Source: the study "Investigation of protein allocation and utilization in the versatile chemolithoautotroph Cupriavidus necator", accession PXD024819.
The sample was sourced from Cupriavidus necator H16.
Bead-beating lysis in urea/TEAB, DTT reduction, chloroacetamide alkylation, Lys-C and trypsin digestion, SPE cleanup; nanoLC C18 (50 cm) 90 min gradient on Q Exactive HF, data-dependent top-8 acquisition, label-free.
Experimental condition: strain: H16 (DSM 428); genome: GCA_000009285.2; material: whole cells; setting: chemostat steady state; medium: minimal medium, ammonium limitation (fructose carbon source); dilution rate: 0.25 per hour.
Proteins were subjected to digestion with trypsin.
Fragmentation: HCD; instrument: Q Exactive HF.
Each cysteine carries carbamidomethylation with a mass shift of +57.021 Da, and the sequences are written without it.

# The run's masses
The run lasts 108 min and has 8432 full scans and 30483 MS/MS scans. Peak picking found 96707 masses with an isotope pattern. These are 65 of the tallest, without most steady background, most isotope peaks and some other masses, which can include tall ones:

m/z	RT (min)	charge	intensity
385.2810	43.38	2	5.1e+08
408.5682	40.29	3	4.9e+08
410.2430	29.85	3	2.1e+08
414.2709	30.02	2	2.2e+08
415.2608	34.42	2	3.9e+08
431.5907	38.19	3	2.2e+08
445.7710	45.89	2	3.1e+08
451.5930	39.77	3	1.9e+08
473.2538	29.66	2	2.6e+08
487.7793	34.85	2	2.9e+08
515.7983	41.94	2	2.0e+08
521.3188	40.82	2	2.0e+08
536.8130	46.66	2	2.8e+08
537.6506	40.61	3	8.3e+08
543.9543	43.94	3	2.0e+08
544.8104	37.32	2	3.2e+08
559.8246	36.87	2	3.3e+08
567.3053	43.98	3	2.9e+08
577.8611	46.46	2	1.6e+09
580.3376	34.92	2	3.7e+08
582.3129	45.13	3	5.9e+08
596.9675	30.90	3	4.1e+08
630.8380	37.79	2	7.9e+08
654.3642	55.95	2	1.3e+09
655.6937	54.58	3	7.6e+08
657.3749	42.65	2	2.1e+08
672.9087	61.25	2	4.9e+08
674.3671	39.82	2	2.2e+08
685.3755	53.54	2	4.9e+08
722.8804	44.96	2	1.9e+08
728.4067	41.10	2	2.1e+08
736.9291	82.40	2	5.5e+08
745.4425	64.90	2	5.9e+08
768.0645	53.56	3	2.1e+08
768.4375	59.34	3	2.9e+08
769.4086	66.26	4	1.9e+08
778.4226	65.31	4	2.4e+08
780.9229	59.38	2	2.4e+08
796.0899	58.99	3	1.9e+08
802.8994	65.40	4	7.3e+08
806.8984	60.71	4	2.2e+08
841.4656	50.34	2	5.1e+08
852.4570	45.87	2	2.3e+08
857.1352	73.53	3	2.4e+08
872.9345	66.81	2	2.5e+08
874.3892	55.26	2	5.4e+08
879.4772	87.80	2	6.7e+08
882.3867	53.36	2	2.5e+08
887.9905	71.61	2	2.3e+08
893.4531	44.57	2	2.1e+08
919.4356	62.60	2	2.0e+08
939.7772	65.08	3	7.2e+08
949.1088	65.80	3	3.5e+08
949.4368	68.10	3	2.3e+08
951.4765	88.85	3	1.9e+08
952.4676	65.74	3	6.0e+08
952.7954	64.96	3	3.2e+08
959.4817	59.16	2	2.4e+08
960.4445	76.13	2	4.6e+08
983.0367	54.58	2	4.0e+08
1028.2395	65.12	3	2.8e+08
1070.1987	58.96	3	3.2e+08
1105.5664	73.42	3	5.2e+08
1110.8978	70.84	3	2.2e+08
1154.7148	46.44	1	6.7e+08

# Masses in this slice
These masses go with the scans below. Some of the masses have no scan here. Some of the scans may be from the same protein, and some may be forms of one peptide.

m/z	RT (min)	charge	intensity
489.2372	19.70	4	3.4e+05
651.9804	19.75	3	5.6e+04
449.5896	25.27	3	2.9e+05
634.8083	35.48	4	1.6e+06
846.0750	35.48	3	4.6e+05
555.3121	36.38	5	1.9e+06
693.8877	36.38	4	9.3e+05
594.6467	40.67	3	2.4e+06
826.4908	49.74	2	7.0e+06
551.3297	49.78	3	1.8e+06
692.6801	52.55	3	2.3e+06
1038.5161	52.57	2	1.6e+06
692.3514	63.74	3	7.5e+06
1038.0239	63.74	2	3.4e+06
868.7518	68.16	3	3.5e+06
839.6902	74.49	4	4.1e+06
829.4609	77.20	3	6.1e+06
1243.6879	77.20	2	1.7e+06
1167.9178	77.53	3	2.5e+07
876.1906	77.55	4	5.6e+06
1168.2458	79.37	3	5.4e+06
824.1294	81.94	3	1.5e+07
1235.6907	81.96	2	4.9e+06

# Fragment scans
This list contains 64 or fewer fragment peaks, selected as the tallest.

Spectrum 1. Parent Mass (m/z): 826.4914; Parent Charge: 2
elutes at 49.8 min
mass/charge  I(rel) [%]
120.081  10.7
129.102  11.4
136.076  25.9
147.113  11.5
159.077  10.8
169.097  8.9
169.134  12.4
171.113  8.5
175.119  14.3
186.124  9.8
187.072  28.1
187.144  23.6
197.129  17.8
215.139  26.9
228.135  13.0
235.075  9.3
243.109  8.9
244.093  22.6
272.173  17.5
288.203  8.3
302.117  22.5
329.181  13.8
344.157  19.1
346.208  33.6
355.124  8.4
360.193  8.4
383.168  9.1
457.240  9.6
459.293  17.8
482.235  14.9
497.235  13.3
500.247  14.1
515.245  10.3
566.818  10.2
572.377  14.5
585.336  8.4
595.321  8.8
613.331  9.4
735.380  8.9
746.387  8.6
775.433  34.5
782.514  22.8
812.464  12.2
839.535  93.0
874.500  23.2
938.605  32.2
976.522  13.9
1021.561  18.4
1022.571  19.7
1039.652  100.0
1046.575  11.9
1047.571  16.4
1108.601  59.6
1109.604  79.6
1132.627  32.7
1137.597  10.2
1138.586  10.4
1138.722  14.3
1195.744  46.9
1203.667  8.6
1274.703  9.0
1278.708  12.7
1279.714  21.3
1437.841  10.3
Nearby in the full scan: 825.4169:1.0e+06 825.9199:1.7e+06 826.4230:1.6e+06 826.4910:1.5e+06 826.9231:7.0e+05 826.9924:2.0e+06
Explained peaks:
- 147.113: y1
- 346.208: y4
- 459.293: y5
- 572.377: y6
- 782.514: y8
- 839.535: y9
- 938.605: y10
- 1039.652: y11
- 1138.722: y12
- 1195.744: y13
- 1437.841: y16
- 215.139: b2
- 329.181: b4
- 457.240: b5
- 613.331: b7
- 129.102: y1-H2O
- 197.129: b2-H2O
- 497.235: b6-NH3
- 595.321: b7-H2O
- 187.144: a2
- 585.336: a7
- 159.077: int TG
- 171.113: int LG
- 243.109: int GGQ
- 344.157: int TGGQ
Possible identities:
1. ITGGQGVTVGPILLGAAK (confident)

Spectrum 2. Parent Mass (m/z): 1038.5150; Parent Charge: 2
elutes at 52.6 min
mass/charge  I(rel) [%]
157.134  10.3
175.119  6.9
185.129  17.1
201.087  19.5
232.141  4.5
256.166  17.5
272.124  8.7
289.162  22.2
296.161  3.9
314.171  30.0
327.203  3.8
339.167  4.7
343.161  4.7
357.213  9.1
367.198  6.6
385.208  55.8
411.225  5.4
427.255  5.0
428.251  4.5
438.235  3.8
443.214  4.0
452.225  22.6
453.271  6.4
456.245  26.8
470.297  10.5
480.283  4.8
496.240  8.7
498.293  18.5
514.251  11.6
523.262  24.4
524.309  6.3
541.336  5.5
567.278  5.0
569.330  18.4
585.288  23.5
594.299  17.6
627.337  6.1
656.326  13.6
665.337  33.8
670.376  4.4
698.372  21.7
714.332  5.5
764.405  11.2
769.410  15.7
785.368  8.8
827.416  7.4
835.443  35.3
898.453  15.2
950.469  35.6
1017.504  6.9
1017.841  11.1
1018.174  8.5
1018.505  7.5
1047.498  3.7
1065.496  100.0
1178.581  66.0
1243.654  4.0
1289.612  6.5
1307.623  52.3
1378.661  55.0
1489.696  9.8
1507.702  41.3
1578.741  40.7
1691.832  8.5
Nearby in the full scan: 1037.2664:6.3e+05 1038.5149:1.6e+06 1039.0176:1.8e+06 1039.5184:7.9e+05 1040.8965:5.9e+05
Explained peaks:
- 175.119: y1
- 232.141: y2
- 289.162: y3
- 452.225: y4
- 523.262: y5
- 594.299: y6
- 665.337: y7
- 764.405: y8
- 835.443: y9
- 950.469: y10
- 1065.496: y11
- 1178.581: y12
- 1307.623: y13
- 1378.661: y14
- 1507.702: y15
- 1578.741: y16
- 1691.832: y17
- 185.129: b2
- 256.166: b3
- 385.208: b4
- 498.293: b5
- 569.330: b6
- 698.372: b7
- 769.410: b8
- 898.453: b9
- 1289.612: y13-H2O
- 1489.696: y15-H2O
- 367.198: b4-H2O
- 480.283: b5-H2O
- 157.134: a2
- 357.213: a4
- 470.297: a5
- 541.336: a6
- 670.376: a7
- 201.087: int AE
- 272.124: int AEA
- 296.161: int IAE-H2O
- 314.171: int IAE
- 427.255: int IAEL
- 443.214: int ELAE
Possible identities:
1. AIAELAEAELN(deam)DAVAAAYGGR (confident)

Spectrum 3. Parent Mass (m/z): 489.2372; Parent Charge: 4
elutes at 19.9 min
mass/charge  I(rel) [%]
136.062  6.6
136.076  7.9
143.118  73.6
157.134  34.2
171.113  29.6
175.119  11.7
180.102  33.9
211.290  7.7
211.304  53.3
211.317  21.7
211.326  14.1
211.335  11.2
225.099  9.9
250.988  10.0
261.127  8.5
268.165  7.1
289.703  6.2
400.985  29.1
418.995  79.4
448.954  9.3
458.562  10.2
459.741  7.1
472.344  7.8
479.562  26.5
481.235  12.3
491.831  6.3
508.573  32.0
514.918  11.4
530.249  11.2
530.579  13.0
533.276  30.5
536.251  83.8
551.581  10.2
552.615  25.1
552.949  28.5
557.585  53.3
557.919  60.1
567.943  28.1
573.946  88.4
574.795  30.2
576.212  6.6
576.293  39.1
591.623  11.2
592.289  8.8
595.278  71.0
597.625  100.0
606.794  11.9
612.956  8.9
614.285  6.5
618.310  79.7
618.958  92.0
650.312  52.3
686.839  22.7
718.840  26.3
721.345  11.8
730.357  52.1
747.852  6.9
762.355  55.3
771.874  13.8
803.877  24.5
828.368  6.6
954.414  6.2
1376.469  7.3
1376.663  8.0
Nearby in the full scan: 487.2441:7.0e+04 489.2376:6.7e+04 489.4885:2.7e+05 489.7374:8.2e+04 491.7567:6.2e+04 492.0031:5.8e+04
Explained peaks:
- 175.119: y1
- 459.741: y9²⁺
- 533.276: y10²⁺
- 606.794: y11²⁺
- 650.312: y12²⁺
- 718.840: y13²⁺
- 479.562: y13³⁺
- 762.355: y14²⁺
- 508.573: y14³⁺
- 557.585: y15³⁺
- 595.278: y16³⁺
- 618.958: y17³⁺
- 171.113: b2
- 574.795: y11-CH4SO²⁺
- 618.310: y12-CH4SO²⁺
- 686.839: y13-CH4SO²⁺
- 730.357: y14-CH4SO²⁺
- 143.118: a2
- 557.919: y15³⁺ isotope
Possible identities:
1. VALM(ox)SHSM(ox)FGSSTRPSAR (confident)

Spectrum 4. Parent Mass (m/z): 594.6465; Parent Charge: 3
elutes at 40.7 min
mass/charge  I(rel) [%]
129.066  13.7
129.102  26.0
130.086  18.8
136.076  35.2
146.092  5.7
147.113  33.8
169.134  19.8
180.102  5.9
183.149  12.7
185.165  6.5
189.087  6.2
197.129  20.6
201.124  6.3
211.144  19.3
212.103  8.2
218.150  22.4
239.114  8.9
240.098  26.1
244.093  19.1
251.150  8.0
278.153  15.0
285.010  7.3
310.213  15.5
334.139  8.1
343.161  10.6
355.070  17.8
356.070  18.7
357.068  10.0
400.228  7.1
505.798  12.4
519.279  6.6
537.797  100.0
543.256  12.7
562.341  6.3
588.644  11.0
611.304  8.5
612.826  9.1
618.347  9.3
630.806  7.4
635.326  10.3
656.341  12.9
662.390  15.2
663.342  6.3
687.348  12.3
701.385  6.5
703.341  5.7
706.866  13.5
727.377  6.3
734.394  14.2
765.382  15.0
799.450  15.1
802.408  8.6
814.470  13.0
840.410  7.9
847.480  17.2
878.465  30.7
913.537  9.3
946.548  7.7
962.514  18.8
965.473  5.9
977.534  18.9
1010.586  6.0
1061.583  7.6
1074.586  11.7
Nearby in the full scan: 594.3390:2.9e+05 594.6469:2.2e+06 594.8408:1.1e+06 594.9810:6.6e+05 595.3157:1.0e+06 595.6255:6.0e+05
Explained peaks:
- 147.113: y1
- 278.153: y2
- 662.390: y6
- 799.450: y7
- 400.228: y7²⁺
- 962.514: y8
- 1061.583: y9
- 612.826: y10²⁺
- 706.866: y12²⁺
- 611.304: b10²⁺
- 129.102: y1-H2O
- 130.086: y1-NH3
- 239.114: b2-H2O
- 240.098: b2-NH3
- 703.341: b6-H2O
- 802.408: b7-H2O
- 965.473: b8-H2O
- 630.806: b11-H2O²⁺
- 687.348: b12-H2O²⁺
- 588.644: precursor-H2O³⁺
- 136.076: imm. Y
Possible identities:
1. QQLSTYVYHTGLIMK (confident)

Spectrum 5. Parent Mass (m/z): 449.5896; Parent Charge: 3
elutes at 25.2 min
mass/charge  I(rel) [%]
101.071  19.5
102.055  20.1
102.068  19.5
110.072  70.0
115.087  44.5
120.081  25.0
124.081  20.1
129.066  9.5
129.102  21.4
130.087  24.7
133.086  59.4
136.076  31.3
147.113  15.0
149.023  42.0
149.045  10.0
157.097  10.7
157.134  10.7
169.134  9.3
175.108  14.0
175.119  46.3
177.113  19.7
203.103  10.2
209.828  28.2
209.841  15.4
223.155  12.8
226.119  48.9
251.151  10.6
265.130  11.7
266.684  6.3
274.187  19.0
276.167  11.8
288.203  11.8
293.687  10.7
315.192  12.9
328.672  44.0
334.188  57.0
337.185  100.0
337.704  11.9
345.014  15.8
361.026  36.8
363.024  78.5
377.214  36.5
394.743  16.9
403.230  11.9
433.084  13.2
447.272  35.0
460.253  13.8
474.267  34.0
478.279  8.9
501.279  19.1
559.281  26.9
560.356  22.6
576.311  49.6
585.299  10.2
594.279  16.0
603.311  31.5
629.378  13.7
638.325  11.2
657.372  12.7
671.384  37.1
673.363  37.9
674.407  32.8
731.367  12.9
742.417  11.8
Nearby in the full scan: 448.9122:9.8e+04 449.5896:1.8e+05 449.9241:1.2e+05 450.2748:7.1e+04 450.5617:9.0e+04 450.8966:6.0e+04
Explained peaks:
- 175.119: y1
- 276.167: y2
- 377.214: y3
- 576.311: y5
- 673.363: y6
- 337.185: y6²⁺
- 334.188: b3
- 447.272: b4
- 560.356: b5
- 337.704: b6²⁺
- 559.281: y5-NH3
- 328.672: y6-NH3²⁺
- 657.372: b6-NH3
- 169.134: a2
- 478.279: int HILN
- 101.071: imm. Q
- 110.072: imm. H
Possible identities:
1. PVHILNPQATTR (confident)

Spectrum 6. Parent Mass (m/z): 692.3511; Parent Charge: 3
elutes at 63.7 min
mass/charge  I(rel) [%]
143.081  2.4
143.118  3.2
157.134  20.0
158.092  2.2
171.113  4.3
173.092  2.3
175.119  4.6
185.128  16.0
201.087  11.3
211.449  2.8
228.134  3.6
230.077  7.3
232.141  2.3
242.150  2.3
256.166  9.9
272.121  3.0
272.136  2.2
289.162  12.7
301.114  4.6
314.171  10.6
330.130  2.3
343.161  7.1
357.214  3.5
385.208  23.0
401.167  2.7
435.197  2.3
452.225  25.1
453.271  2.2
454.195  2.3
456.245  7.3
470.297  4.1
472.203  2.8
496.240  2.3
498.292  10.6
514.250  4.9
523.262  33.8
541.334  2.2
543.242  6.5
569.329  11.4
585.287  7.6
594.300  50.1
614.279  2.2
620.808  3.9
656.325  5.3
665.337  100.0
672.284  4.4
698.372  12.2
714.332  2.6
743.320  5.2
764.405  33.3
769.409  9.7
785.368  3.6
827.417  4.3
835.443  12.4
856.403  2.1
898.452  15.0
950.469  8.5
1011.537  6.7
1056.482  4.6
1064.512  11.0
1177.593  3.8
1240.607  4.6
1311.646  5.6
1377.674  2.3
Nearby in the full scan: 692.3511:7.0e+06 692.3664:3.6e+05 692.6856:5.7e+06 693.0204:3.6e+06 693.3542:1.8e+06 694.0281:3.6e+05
Relative to scan 2, the neutral mass is about 0.98 Da lighter. Recurring here: scan 2's y3, y4, y5, y6, y7, y8, y9 and y10. Shifted by that mass: that scan's y11 to 1064.512, y12 to 1177.593, y14 to 1377.674.
Explained peaks:
- 175.119: y1
- 232.141: y2
- 289.162: y3
- 452.225: y4
- 523.262: y5
- 594.300: y6
- 665.337: y7
- 764.405: y8
- 835.443: y9
- 950.469: y10
- 1064.512: y11
- 1177.593: y12
- 1377.674: y14
- 185.128: b2
- 256.166: b3
- 385.208: b4
- 498.292: b5
- 569.329: b6
- 698.372: b7
- 769.409: b8
- 898.452: b9
- 1011.537: b10
- 1240.607: b12
- 1311.646: b13
- 158.092: y1-NH3
- 272.136: y3-NH3
- 435.197: y4-NH3
- 157.134: a2
- 357.214: a4
- 470.297: a5
- 541.334: a6
- 143.081: int AA
- 143.118: int AV-CO
- 171.113: int AV
- 173.092: int AE-CO
- 201.087: int AE
- 228.134: int LN
- 230.077: int ND
- 242.150: int AVA
- 301.114: int NDA
- 314.171: int IAE
- 330.130: int EAE
- 343.161: int LND
- 401.167: int AEAE
- 472.203: int ELND
Possible identities:
1. AIAELAEAELNDAVAAAYGGR (confident)

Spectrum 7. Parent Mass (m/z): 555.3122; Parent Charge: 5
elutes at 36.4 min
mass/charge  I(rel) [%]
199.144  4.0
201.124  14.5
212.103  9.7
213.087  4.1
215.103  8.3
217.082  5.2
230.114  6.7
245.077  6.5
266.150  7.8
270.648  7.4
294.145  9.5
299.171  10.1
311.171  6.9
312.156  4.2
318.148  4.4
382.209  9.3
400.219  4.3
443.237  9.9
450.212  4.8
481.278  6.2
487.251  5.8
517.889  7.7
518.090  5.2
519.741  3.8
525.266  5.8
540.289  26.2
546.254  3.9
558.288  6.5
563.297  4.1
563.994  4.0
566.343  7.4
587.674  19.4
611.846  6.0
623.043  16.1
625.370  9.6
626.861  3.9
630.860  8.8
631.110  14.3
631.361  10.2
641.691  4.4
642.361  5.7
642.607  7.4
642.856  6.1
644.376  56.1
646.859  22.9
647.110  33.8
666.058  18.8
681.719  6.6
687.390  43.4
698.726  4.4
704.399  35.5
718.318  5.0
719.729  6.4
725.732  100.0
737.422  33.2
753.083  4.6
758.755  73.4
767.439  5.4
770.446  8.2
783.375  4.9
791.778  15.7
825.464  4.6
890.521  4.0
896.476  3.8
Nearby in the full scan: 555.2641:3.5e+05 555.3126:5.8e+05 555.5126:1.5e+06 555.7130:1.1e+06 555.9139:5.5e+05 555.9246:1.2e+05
Explained peaks:
- 450.212: y3
- 563.297: y4
- 896.476: y7
- 611.846: y10²⁺
- 767.439: y13²⁺
- 563.994: y14³⁺
- 587.674: y15³⁺
- 625.370: y16³⁺
- 644.376: y17³⁺
- 687.390: y18³⁺
- 725.732: y19³⁺
- 758.755: y20³⁺
- 791.778: y21³⁺
- 825.464: y22³⁺
- 299.171: b3
- 400.219: b4
- 704.399: b20³⁺
- 737.422: b21³⁺
- 382.209: b4-H2O
- 481.278: b5-H2O
- 199.144: int VV
- 201.124: int TV
- 212.103: int QT-H2O
- 215.103: int VD
- 217.082: int DE-CO
- 230.114: int QT
- 245.077: int DE
Possible identities:
1. AVQTVVDEGLARPTLIGRPHVIQM(ox)R (confident)

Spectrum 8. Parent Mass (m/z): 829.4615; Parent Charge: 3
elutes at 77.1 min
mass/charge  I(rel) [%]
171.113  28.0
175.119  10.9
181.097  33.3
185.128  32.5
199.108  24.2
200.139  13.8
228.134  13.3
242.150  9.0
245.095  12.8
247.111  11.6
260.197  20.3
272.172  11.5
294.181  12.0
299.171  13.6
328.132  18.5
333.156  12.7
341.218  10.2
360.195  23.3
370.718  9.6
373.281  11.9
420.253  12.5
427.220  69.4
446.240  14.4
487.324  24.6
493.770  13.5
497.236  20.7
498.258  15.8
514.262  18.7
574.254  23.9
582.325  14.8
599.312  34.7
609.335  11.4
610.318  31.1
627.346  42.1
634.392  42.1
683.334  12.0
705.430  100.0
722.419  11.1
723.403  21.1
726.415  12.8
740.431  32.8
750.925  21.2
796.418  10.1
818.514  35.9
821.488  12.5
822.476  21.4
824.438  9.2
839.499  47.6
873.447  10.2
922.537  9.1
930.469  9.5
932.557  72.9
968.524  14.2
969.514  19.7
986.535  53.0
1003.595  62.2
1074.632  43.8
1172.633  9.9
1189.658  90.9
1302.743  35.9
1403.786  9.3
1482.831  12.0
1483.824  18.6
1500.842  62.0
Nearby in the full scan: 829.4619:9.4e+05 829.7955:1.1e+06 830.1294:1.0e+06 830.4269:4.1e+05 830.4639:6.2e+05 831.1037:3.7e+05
Explained peaks:
- 260.197: y2
- 373.281: y3
- 487.324: y4
- 634.392: y5
- 705.430: y6
- 818.514: y7
- 932.557: y8
- 1003.595: y9
- 1074.632: y10
- 1189.658: y11
- 1302.743: y12
- 1403.786: y13
- 1500.842: y14
- 750.925: y14²⁺
- 824.438: y15²⁺
- 185.128: b2
- 242.150: b3
- 514.262: b6
- 627.346: b7
- 740.431: b8
- 839.499: b9
- 986.535: b10
- 1172.633: y11-NH3
- 1482.831: y14-H2O
- 1483.824: y14-NH3
- 497.236: b6-NH3
- 609.335: b7-H2O
- 610.318: b7-NH3
- 722.419: b8-H2O
- 723.403: b8-NH3
- 821.488: b9-H2O
- 822.476: b9-NH3
- 922.537: b10-CH4SO
- 968.524: b10-H2O
- 969.514: b10-NH3
- 171.113: int PT-CO
- 181.097: int PT-H2O
- 199.108: int PT
- 200.139: int NL-CO
- 228.134: int NL
- 245.095: int M(ox)P
- 247.111: int VM(ox)
- 299.171: int ANL
- 333.156: int AFN
- 341.218: int NLL
- 360.195: int LVM(ox)
- 427.220: int PTLD
- 446.240: int NIAF
- 498.258: int PTLDA
Possible identities:
1. LAGSANLLVM(ox)PTLDAANIAFNLLK (confident)

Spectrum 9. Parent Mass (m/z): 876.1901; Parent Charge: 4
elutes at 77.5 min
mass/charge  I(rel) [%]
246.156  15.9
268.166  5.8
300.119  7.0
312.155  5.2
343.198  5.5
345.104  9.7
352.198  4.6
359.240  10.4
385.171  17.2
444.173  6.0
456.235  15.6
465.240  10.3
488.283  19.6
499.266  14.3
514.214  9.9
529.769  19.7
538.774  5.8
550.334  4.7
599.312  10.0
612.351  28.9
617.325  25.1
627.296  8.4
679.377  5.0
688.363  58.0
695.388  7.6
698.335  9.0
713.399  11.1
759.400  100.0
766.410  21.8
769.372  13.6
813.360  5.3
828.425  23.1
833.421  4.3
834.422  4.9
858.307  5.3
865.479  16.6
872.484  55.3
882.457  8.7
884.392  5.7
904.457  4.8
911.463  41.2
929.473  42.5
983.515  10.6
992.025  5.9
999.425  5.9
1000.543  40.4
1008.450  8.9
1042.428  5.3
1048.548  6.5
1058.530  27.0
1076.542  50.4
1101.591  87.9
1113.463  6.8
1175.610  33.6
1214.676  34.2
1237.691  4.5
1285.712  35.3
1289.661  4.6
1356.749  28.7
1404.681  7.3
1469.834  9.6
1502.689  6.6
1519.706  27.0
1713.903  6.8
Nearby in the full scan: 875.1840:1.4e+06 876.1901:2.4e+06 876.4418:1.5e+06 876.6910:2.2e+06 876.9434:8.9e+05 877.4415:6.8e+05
Explained peaks:
- 246.156: y2
- 359.240: y3
- 488.283: y4
- 617.325: y5
- 688.363: y6
- 759.400: y7
- 872.484: y8
- 1000.543: y9
- 1101.591: y10
- 1214.676: y11
- 1285.712: y12
- 1356.749: y13
- 1469.834: y14
- 1713.903: y16
- 992.025: y19²⁺
- 352.198: b3
- 499.266: b4
- 612.351: b5
- 713.399: b6
- 828.425: b7
- 929.473: b8
- 465.240: b8²⁺
- 1076.542: b9
- 538.774: b9²⁺
- 1175.610: b10
- 1289.661: b11
- 1404.681: b12
- 1519.706: b13
- 599.312: y5-H2O
- 983.515: y9-NH3
- 695.388: b6-H2O
- 911.463: b8-H2O
- 456.235: b8-H2O²⁺
- 1058.530: b9-H2O
- 529.769: b9-H2O²⁺
- 1502.689: b13-NH3
- 1008.450: b18-NH3²⁺
- 1048.548: a9
- 343.198: int ITQ
- 345.104: int NDD
- 385.171: int DPTA
- 444.173: int VNDD
- 514.214: int PTADE
- 627.296: int PTADEL
Possible identities:
1. HTLFITDTFVNDDPTADELAAITQLAAEEIAR (confident)

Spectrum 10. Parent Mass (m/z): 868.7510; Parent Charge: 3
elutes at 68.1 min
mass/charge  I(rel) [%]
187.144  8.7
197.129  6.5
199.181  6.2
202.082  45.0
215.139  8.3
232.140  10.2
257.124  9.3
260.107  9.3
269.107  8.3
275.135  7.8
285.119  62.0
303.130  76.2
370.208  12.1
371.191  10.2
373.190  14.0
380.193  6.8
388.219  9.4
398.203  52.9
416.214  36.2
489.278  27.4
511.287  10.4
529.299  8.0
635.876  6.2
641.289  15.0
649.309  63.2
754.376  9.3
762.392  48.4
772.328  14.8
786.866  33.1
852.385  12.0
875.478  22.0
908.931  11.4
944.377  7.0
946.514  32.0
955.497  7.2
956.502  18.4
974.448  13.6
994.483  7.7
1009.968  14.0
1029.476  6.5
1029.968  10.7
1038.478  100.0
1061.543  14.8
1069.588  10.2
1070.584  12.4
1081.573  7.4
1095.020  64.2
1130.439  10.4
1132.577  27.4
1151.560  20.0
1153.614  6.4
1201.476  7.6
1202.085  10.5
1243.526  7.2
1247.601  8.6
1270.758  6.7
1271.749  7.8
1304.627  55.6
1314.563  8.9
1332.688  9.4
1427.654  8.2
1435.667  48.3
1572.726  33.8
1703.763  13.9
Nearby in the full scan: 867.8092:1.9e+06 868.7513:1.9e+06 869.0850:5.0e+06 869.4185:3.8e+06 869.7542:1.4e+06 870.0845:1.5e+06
Explained peaks:
- 232.140: y2
- 489.278: y5
- 649.309: y6
- 762.392: y7
- 875.478: y8
- 946.514: y9
- 1061.543: y10
- 1132.577: y11
- 1247.601: y12
- 1304.627: y13
- 1435.667: y14
- 1572.726: y15
- 786.866: y15²⁺
- 1703.763: y16
- 852.385: y16²⁺
- 908.931: y17²⁺
- 974.448: y18²⁺
- 1009.968: y19²⁺
- 1038.478: y20²⁺
- 1095.020: y21²⁺
- 1151.560: y22²⁺
- 1202.085: y23²⁺
- 202.082: b2
- 303.130: b3
- 416.214: b4
- 529.299: b5
- 373.190: y7-NH3²⁺
- 1029.476: y20-H2O²⁺
- 1029.968: y20-NH3²⁺
- 285.119: b3-H2O
- 398.203: b4-H2O
- 511.287: b5-H2O
- 275.135: a3
- 388.219: a4
- 187.144: int TL-CO
- 197.129: int TL-H2O
- 215.139: int TL
- 260.107: int GAM
- 269.107: int MH
- 371.191: int ADAL
Possible identities:
1. SNTLIGAMLMHMGDADALLCGTVGR (confident)

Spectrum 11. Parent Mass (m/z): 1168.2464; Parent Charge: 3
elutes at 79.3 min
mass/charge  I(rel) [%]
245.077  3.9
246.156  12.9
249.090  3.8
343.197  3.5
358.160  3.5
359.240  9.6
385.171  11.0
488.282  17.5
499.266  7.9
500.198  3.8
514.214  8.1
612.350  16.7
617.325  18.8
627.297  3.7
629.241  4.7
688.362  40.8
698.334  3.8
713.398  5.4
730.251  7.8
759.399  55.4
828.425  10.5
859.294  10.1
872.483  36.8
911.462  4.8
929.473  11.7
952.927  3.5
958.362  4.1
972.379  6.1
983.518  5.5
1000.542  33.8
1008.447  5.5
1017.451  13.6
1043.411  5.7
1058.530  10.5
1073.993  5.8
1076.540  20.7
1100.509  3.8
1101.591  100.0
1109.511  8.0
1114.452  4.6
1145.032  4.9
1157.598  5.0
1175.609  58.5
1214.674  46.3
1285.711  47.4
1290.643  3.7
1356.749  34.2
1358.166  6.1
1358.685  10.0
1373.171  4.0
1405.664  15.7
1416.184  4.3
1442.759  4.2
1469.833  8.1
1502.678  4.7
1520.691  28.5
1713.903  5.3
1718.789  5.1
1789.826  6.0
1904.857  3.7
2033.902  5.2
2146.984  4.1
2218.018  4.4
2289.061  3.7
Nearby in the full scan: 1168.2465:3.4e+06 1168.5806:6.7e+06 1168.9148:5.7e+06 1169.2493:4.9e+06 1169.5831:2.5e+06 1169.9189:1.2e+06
Relative to scan 9, the neutral mass is about 0.99 Da heavier. Shared peaks include scan 9's y8, y9, y10, y11, y12, y13, y14 and y16. Moved by the same mass: that scan's b11 to 1290.643, b12 to 1405.664, b13 to 1520.691.
Explained peaks:
- 246.156: y2
- 359.240: y3
- 488.282: y4
- 617.325: y5
- 688.362: y6
- 759.399: y7
- 872.483: y8
- 1000.542: y9
- 1101.591: y10
- 1214.674: y11
- 1285.711: y12
- 1356.749: y13
- 1469.833: y14
- 1713.903: y16
- 499.266: b4
- 612.350: b5
- 713.398: b6
- 828.425: b7
- 929.473: b8
- 1076.540: b9
- 1175.609: b10
- 1290.643: b11
- 1405.664: b12
- 1520.691: b13
- 1718.789: b15
- 1789.826: b16
- 1904.857: b17
- 952.927: b17²⁺
- 2033.902: b18
- 1017.451: b18²⁺
- 2146.984: b19
- 1073.993: b19²⁺
- 2218.018: b20
- 1109.511: b20²⁺
- 2289.061: b21
- 1145.032: b21²⁺
- 983.518: y9-NH3
- 911.462: b8-H2O
- 1058.530: b9-H2O
- 1157.598: b10-H2O
- 1502.678: b13-H2O
- 1008.447: b18-H2O²⁺
- 1100.509: b20-H2O²⁺
- 245.077: int DE
- 343.197: int ITQ
- 358.160: int DEL
- 385.171: int DPTA
- 514.214: int PTADE
- 627.297: int PTADEL
Possible identities:
1. HTLFITDTFVN(deam)DDPTADELAAITQLAAEEIAR (confident)

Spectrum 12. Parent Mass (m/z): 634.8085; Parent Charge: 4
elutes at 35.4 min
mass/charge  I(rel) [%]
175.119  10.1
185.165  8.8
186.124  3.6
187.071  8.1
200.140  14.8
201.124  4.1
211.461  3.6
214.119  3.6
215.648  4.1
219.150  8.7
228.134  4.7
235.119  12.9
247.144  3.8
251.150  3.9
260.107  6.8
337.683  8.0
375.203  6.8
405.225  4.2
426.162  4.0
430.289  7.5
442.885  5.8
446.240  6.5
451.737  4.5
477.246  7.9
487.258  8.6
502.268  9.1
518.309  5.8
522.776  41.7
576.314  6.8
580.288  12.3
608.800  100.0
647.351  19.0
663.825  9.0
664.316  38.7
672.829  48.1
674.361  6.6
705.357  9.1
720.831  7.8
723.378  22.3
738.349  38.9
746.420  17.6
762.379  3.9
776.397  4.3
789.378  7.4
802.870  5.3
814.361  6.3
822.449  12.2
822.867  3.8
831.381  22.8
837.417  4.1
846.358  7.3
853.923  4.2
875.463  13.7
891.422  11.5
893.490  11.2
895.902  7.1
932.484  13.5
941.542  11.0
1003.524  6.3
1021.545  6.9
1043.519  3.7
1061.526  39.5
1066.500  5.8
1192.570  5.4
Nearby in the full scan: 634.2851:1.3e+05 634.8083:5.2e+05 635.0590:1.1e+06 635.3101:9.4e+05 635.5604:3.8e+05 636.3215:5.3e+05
Explained peaks:
- 175.119: y1
- 430.289: y3
- 215.648: y3²⁺
- 674.361: y5
- 337.683: y5²⁺
- 789.378: y6
- 451.737: y7²⁺
- 487.258: y8²⁺
- 522.776: y9²⁺
- 580.288: y10²⁺
- 608.800: y11²⁺
- 672.829: y12²⁺
- 738.349: y13²⁺
- 802.870: y14²⁺
- 831.381: y15²⁺
- 895.902: y16²⁺
- 1066.500: y19²⁺
- 405.225: b4
- 518.309: b5
- 647.351: b6
- 746.420: b7
- 875.463: b8
- 932.484: b9
- 1061.526: b10
- 1192.570: b11
- 663.825: y12-H2O²⁺
- 664.316: y12-NH3²⁺
- 822.867: y15-NH3²⁺
- 1043.519: b10-H2O
- 187.071: int EG
- 235.119: int PH
- 251.150: int HL
- 260.107: int MQ
- 477.246: int PHLE
- 576.314: int PHLEV
- 705.357: int PHLEVE
Possible identities:
1. VAPHLEVEGEMQGDAALDEDVRR (confident)

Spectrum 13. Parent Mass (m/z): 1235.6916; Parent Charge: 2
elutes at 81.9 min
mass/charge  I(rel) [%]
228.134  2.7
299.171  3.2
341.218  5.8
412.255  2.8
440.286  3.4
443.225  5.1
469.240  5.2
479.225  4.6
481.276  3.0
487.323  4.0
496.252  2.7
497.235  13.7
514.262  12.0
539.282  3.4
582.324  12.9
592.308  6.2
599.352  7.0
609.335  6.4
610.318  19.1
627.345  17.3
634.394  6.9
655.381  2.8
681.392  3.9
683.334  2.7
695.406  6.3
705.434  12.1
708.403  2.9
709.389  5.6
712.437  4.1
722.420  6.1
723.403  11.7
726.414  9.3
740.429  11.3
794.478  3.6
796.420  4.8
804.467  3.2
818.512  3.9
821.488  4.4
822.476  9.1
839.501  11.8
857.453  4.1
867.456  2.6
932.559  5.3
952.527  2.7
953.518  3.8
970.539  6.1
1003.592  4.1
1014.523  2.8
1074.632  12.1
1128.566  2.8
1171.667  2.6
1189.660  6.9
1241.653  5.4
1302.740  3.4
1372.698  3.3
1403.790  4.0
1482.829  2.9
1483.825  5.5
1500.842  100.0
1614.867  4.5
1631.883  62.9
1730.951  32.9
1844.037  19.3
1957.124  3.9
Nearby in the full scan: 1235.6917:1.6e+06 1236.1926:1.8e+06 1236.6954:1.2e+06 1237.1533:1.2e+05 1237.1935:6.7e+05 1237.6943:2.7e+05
Against scan 8, this peptide measures about 15.99 Da lighter. The peaks in common include that scan's y7, y8, y9, y10, y11, y12, y13 and y14. Shifted by that mass: that scan's b10 to 970.539.
Explained peaks:
- 487.323: y4
- 634.394: y5
- 705.434: y6
- 818.512: y7
- 932.559: y8
- 1003.592: y9
- 1074.632: y10
- 1189.660: y11
- 1302.740: y12
- 1403.790: y13
- 1500.842: y14
- 1631.883: y15
- 1730.951: y16
- 1844.037: y17
- 1957.124: y18
- 514.262: b6
- 627.345: b7
- 740.429: b8
- 839.501: b9
- 970.539: b10
- 1482.829: y14-H2O
- 1483.825: y14-NH3
- 1614.867: y15-NH3
- 496.252: b6-H2O
- 497.235: b6-NH3
- 609.335: b7-H2O
- 610.318: b7-NH3
- 722.420: b8-H2O
- 723.403: b8-NH3
- 821.488: b9-H2O
- 822.476: b9-NH3
- 952.527: b10-H2O
- 953.518: b10-NH3
- 599.352: a7
- 712.437: a8
- 228.134: int NL
- 299.171: int ANL
- 341.218: int NLL
- 412.255: int ANLL
- 440.286: int NLLV
Possible identities:
1. LAGSANLLVMPTLDAANIAFNLLK (confident)

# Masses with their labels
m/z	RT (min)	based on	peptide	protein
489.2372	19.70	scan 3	VALM(ox)SHSM(ox)FGSSTRPSAR	maeB
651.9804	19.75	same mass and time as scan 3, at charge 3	VALM(ox)SHSM(ox)FGSSTRPSAR	maeB
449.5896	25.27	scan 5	PVHILNPQATTR	maeB
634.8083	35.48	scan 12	VAPHLEVEGEMQGDAALDEDVRR	maeB
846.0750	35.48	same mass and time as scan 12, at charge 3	VAPHLEVEGEMQGDAALDEDVRR	maeB
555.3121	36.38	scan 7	AVQTVVDEGLARPTLIGRPHVIQM(ox)R	maeB
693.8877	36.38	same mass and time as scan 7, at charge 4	AVQTVVDEGLARPTLIGRPHVIQM(ox)R	maeB
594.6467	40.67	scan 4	QQLSTYVYHTGLIMK	maeB
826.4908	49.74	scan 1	ITGGQGVTVGPILLGAAK	maeB
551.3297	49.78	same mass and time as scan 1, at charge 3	ITGGQGVTVGPILLGAAK	maeB
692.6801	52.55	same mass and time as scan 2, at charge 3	AIAELAEAELN(deam)DAVAAAYGGR	maeB
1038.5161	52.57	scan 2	AIAELAEAELN(deam)DAVAAAYGGR	maeB
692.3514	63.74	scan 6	AIAELAEAELNDAVAAAYGGR	maeB
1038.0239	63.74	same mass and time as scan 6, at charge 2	AIAELAEAELNDAVAAAYGGR	maeB
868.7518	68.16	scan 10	SNTLIGAMLMHMGDADALLCGTVGR	maeB
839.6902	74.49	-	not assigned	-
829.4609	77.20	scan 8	LAGSANLLVM(ox)PTLDAANIAFNLLK	maeB
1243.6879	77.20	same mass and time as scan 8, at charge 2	LAGSANLLVM(ox)PTLDAANIAFNLLK	maeB
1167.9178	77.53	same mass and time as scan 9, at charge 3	HTLFITDTFVNDDPTADELAAITQLAAEEIAR	maeB
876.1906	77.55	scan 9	HTLFITDTFVNDDPTADELAAITQLAAEEIAR	maeB
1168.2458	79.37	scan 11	HTLFITDTFVN(deam)DDPTADELAAITQLAAEEIAR	maeB
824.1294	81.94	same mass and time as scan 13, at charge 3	LAGSANLLVMPTLDAANIAFNLLK	maeB
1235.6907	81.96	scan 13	LAGSANLLVMPTLDAANIAFNLLK	maeB

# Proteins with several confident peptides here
- Scans 1, 2, 3, 4, 5, 6, 7, 8, 9, 10, 11, 12 and 13: 10 peptides of Malic enzyme (NADP) (maeB, Q0KCX7). These scans cover residues 365-385, 433-447, 473-497, 550-574, 606-637, 644-661, 673-695 and 703-756 of its 773 residues.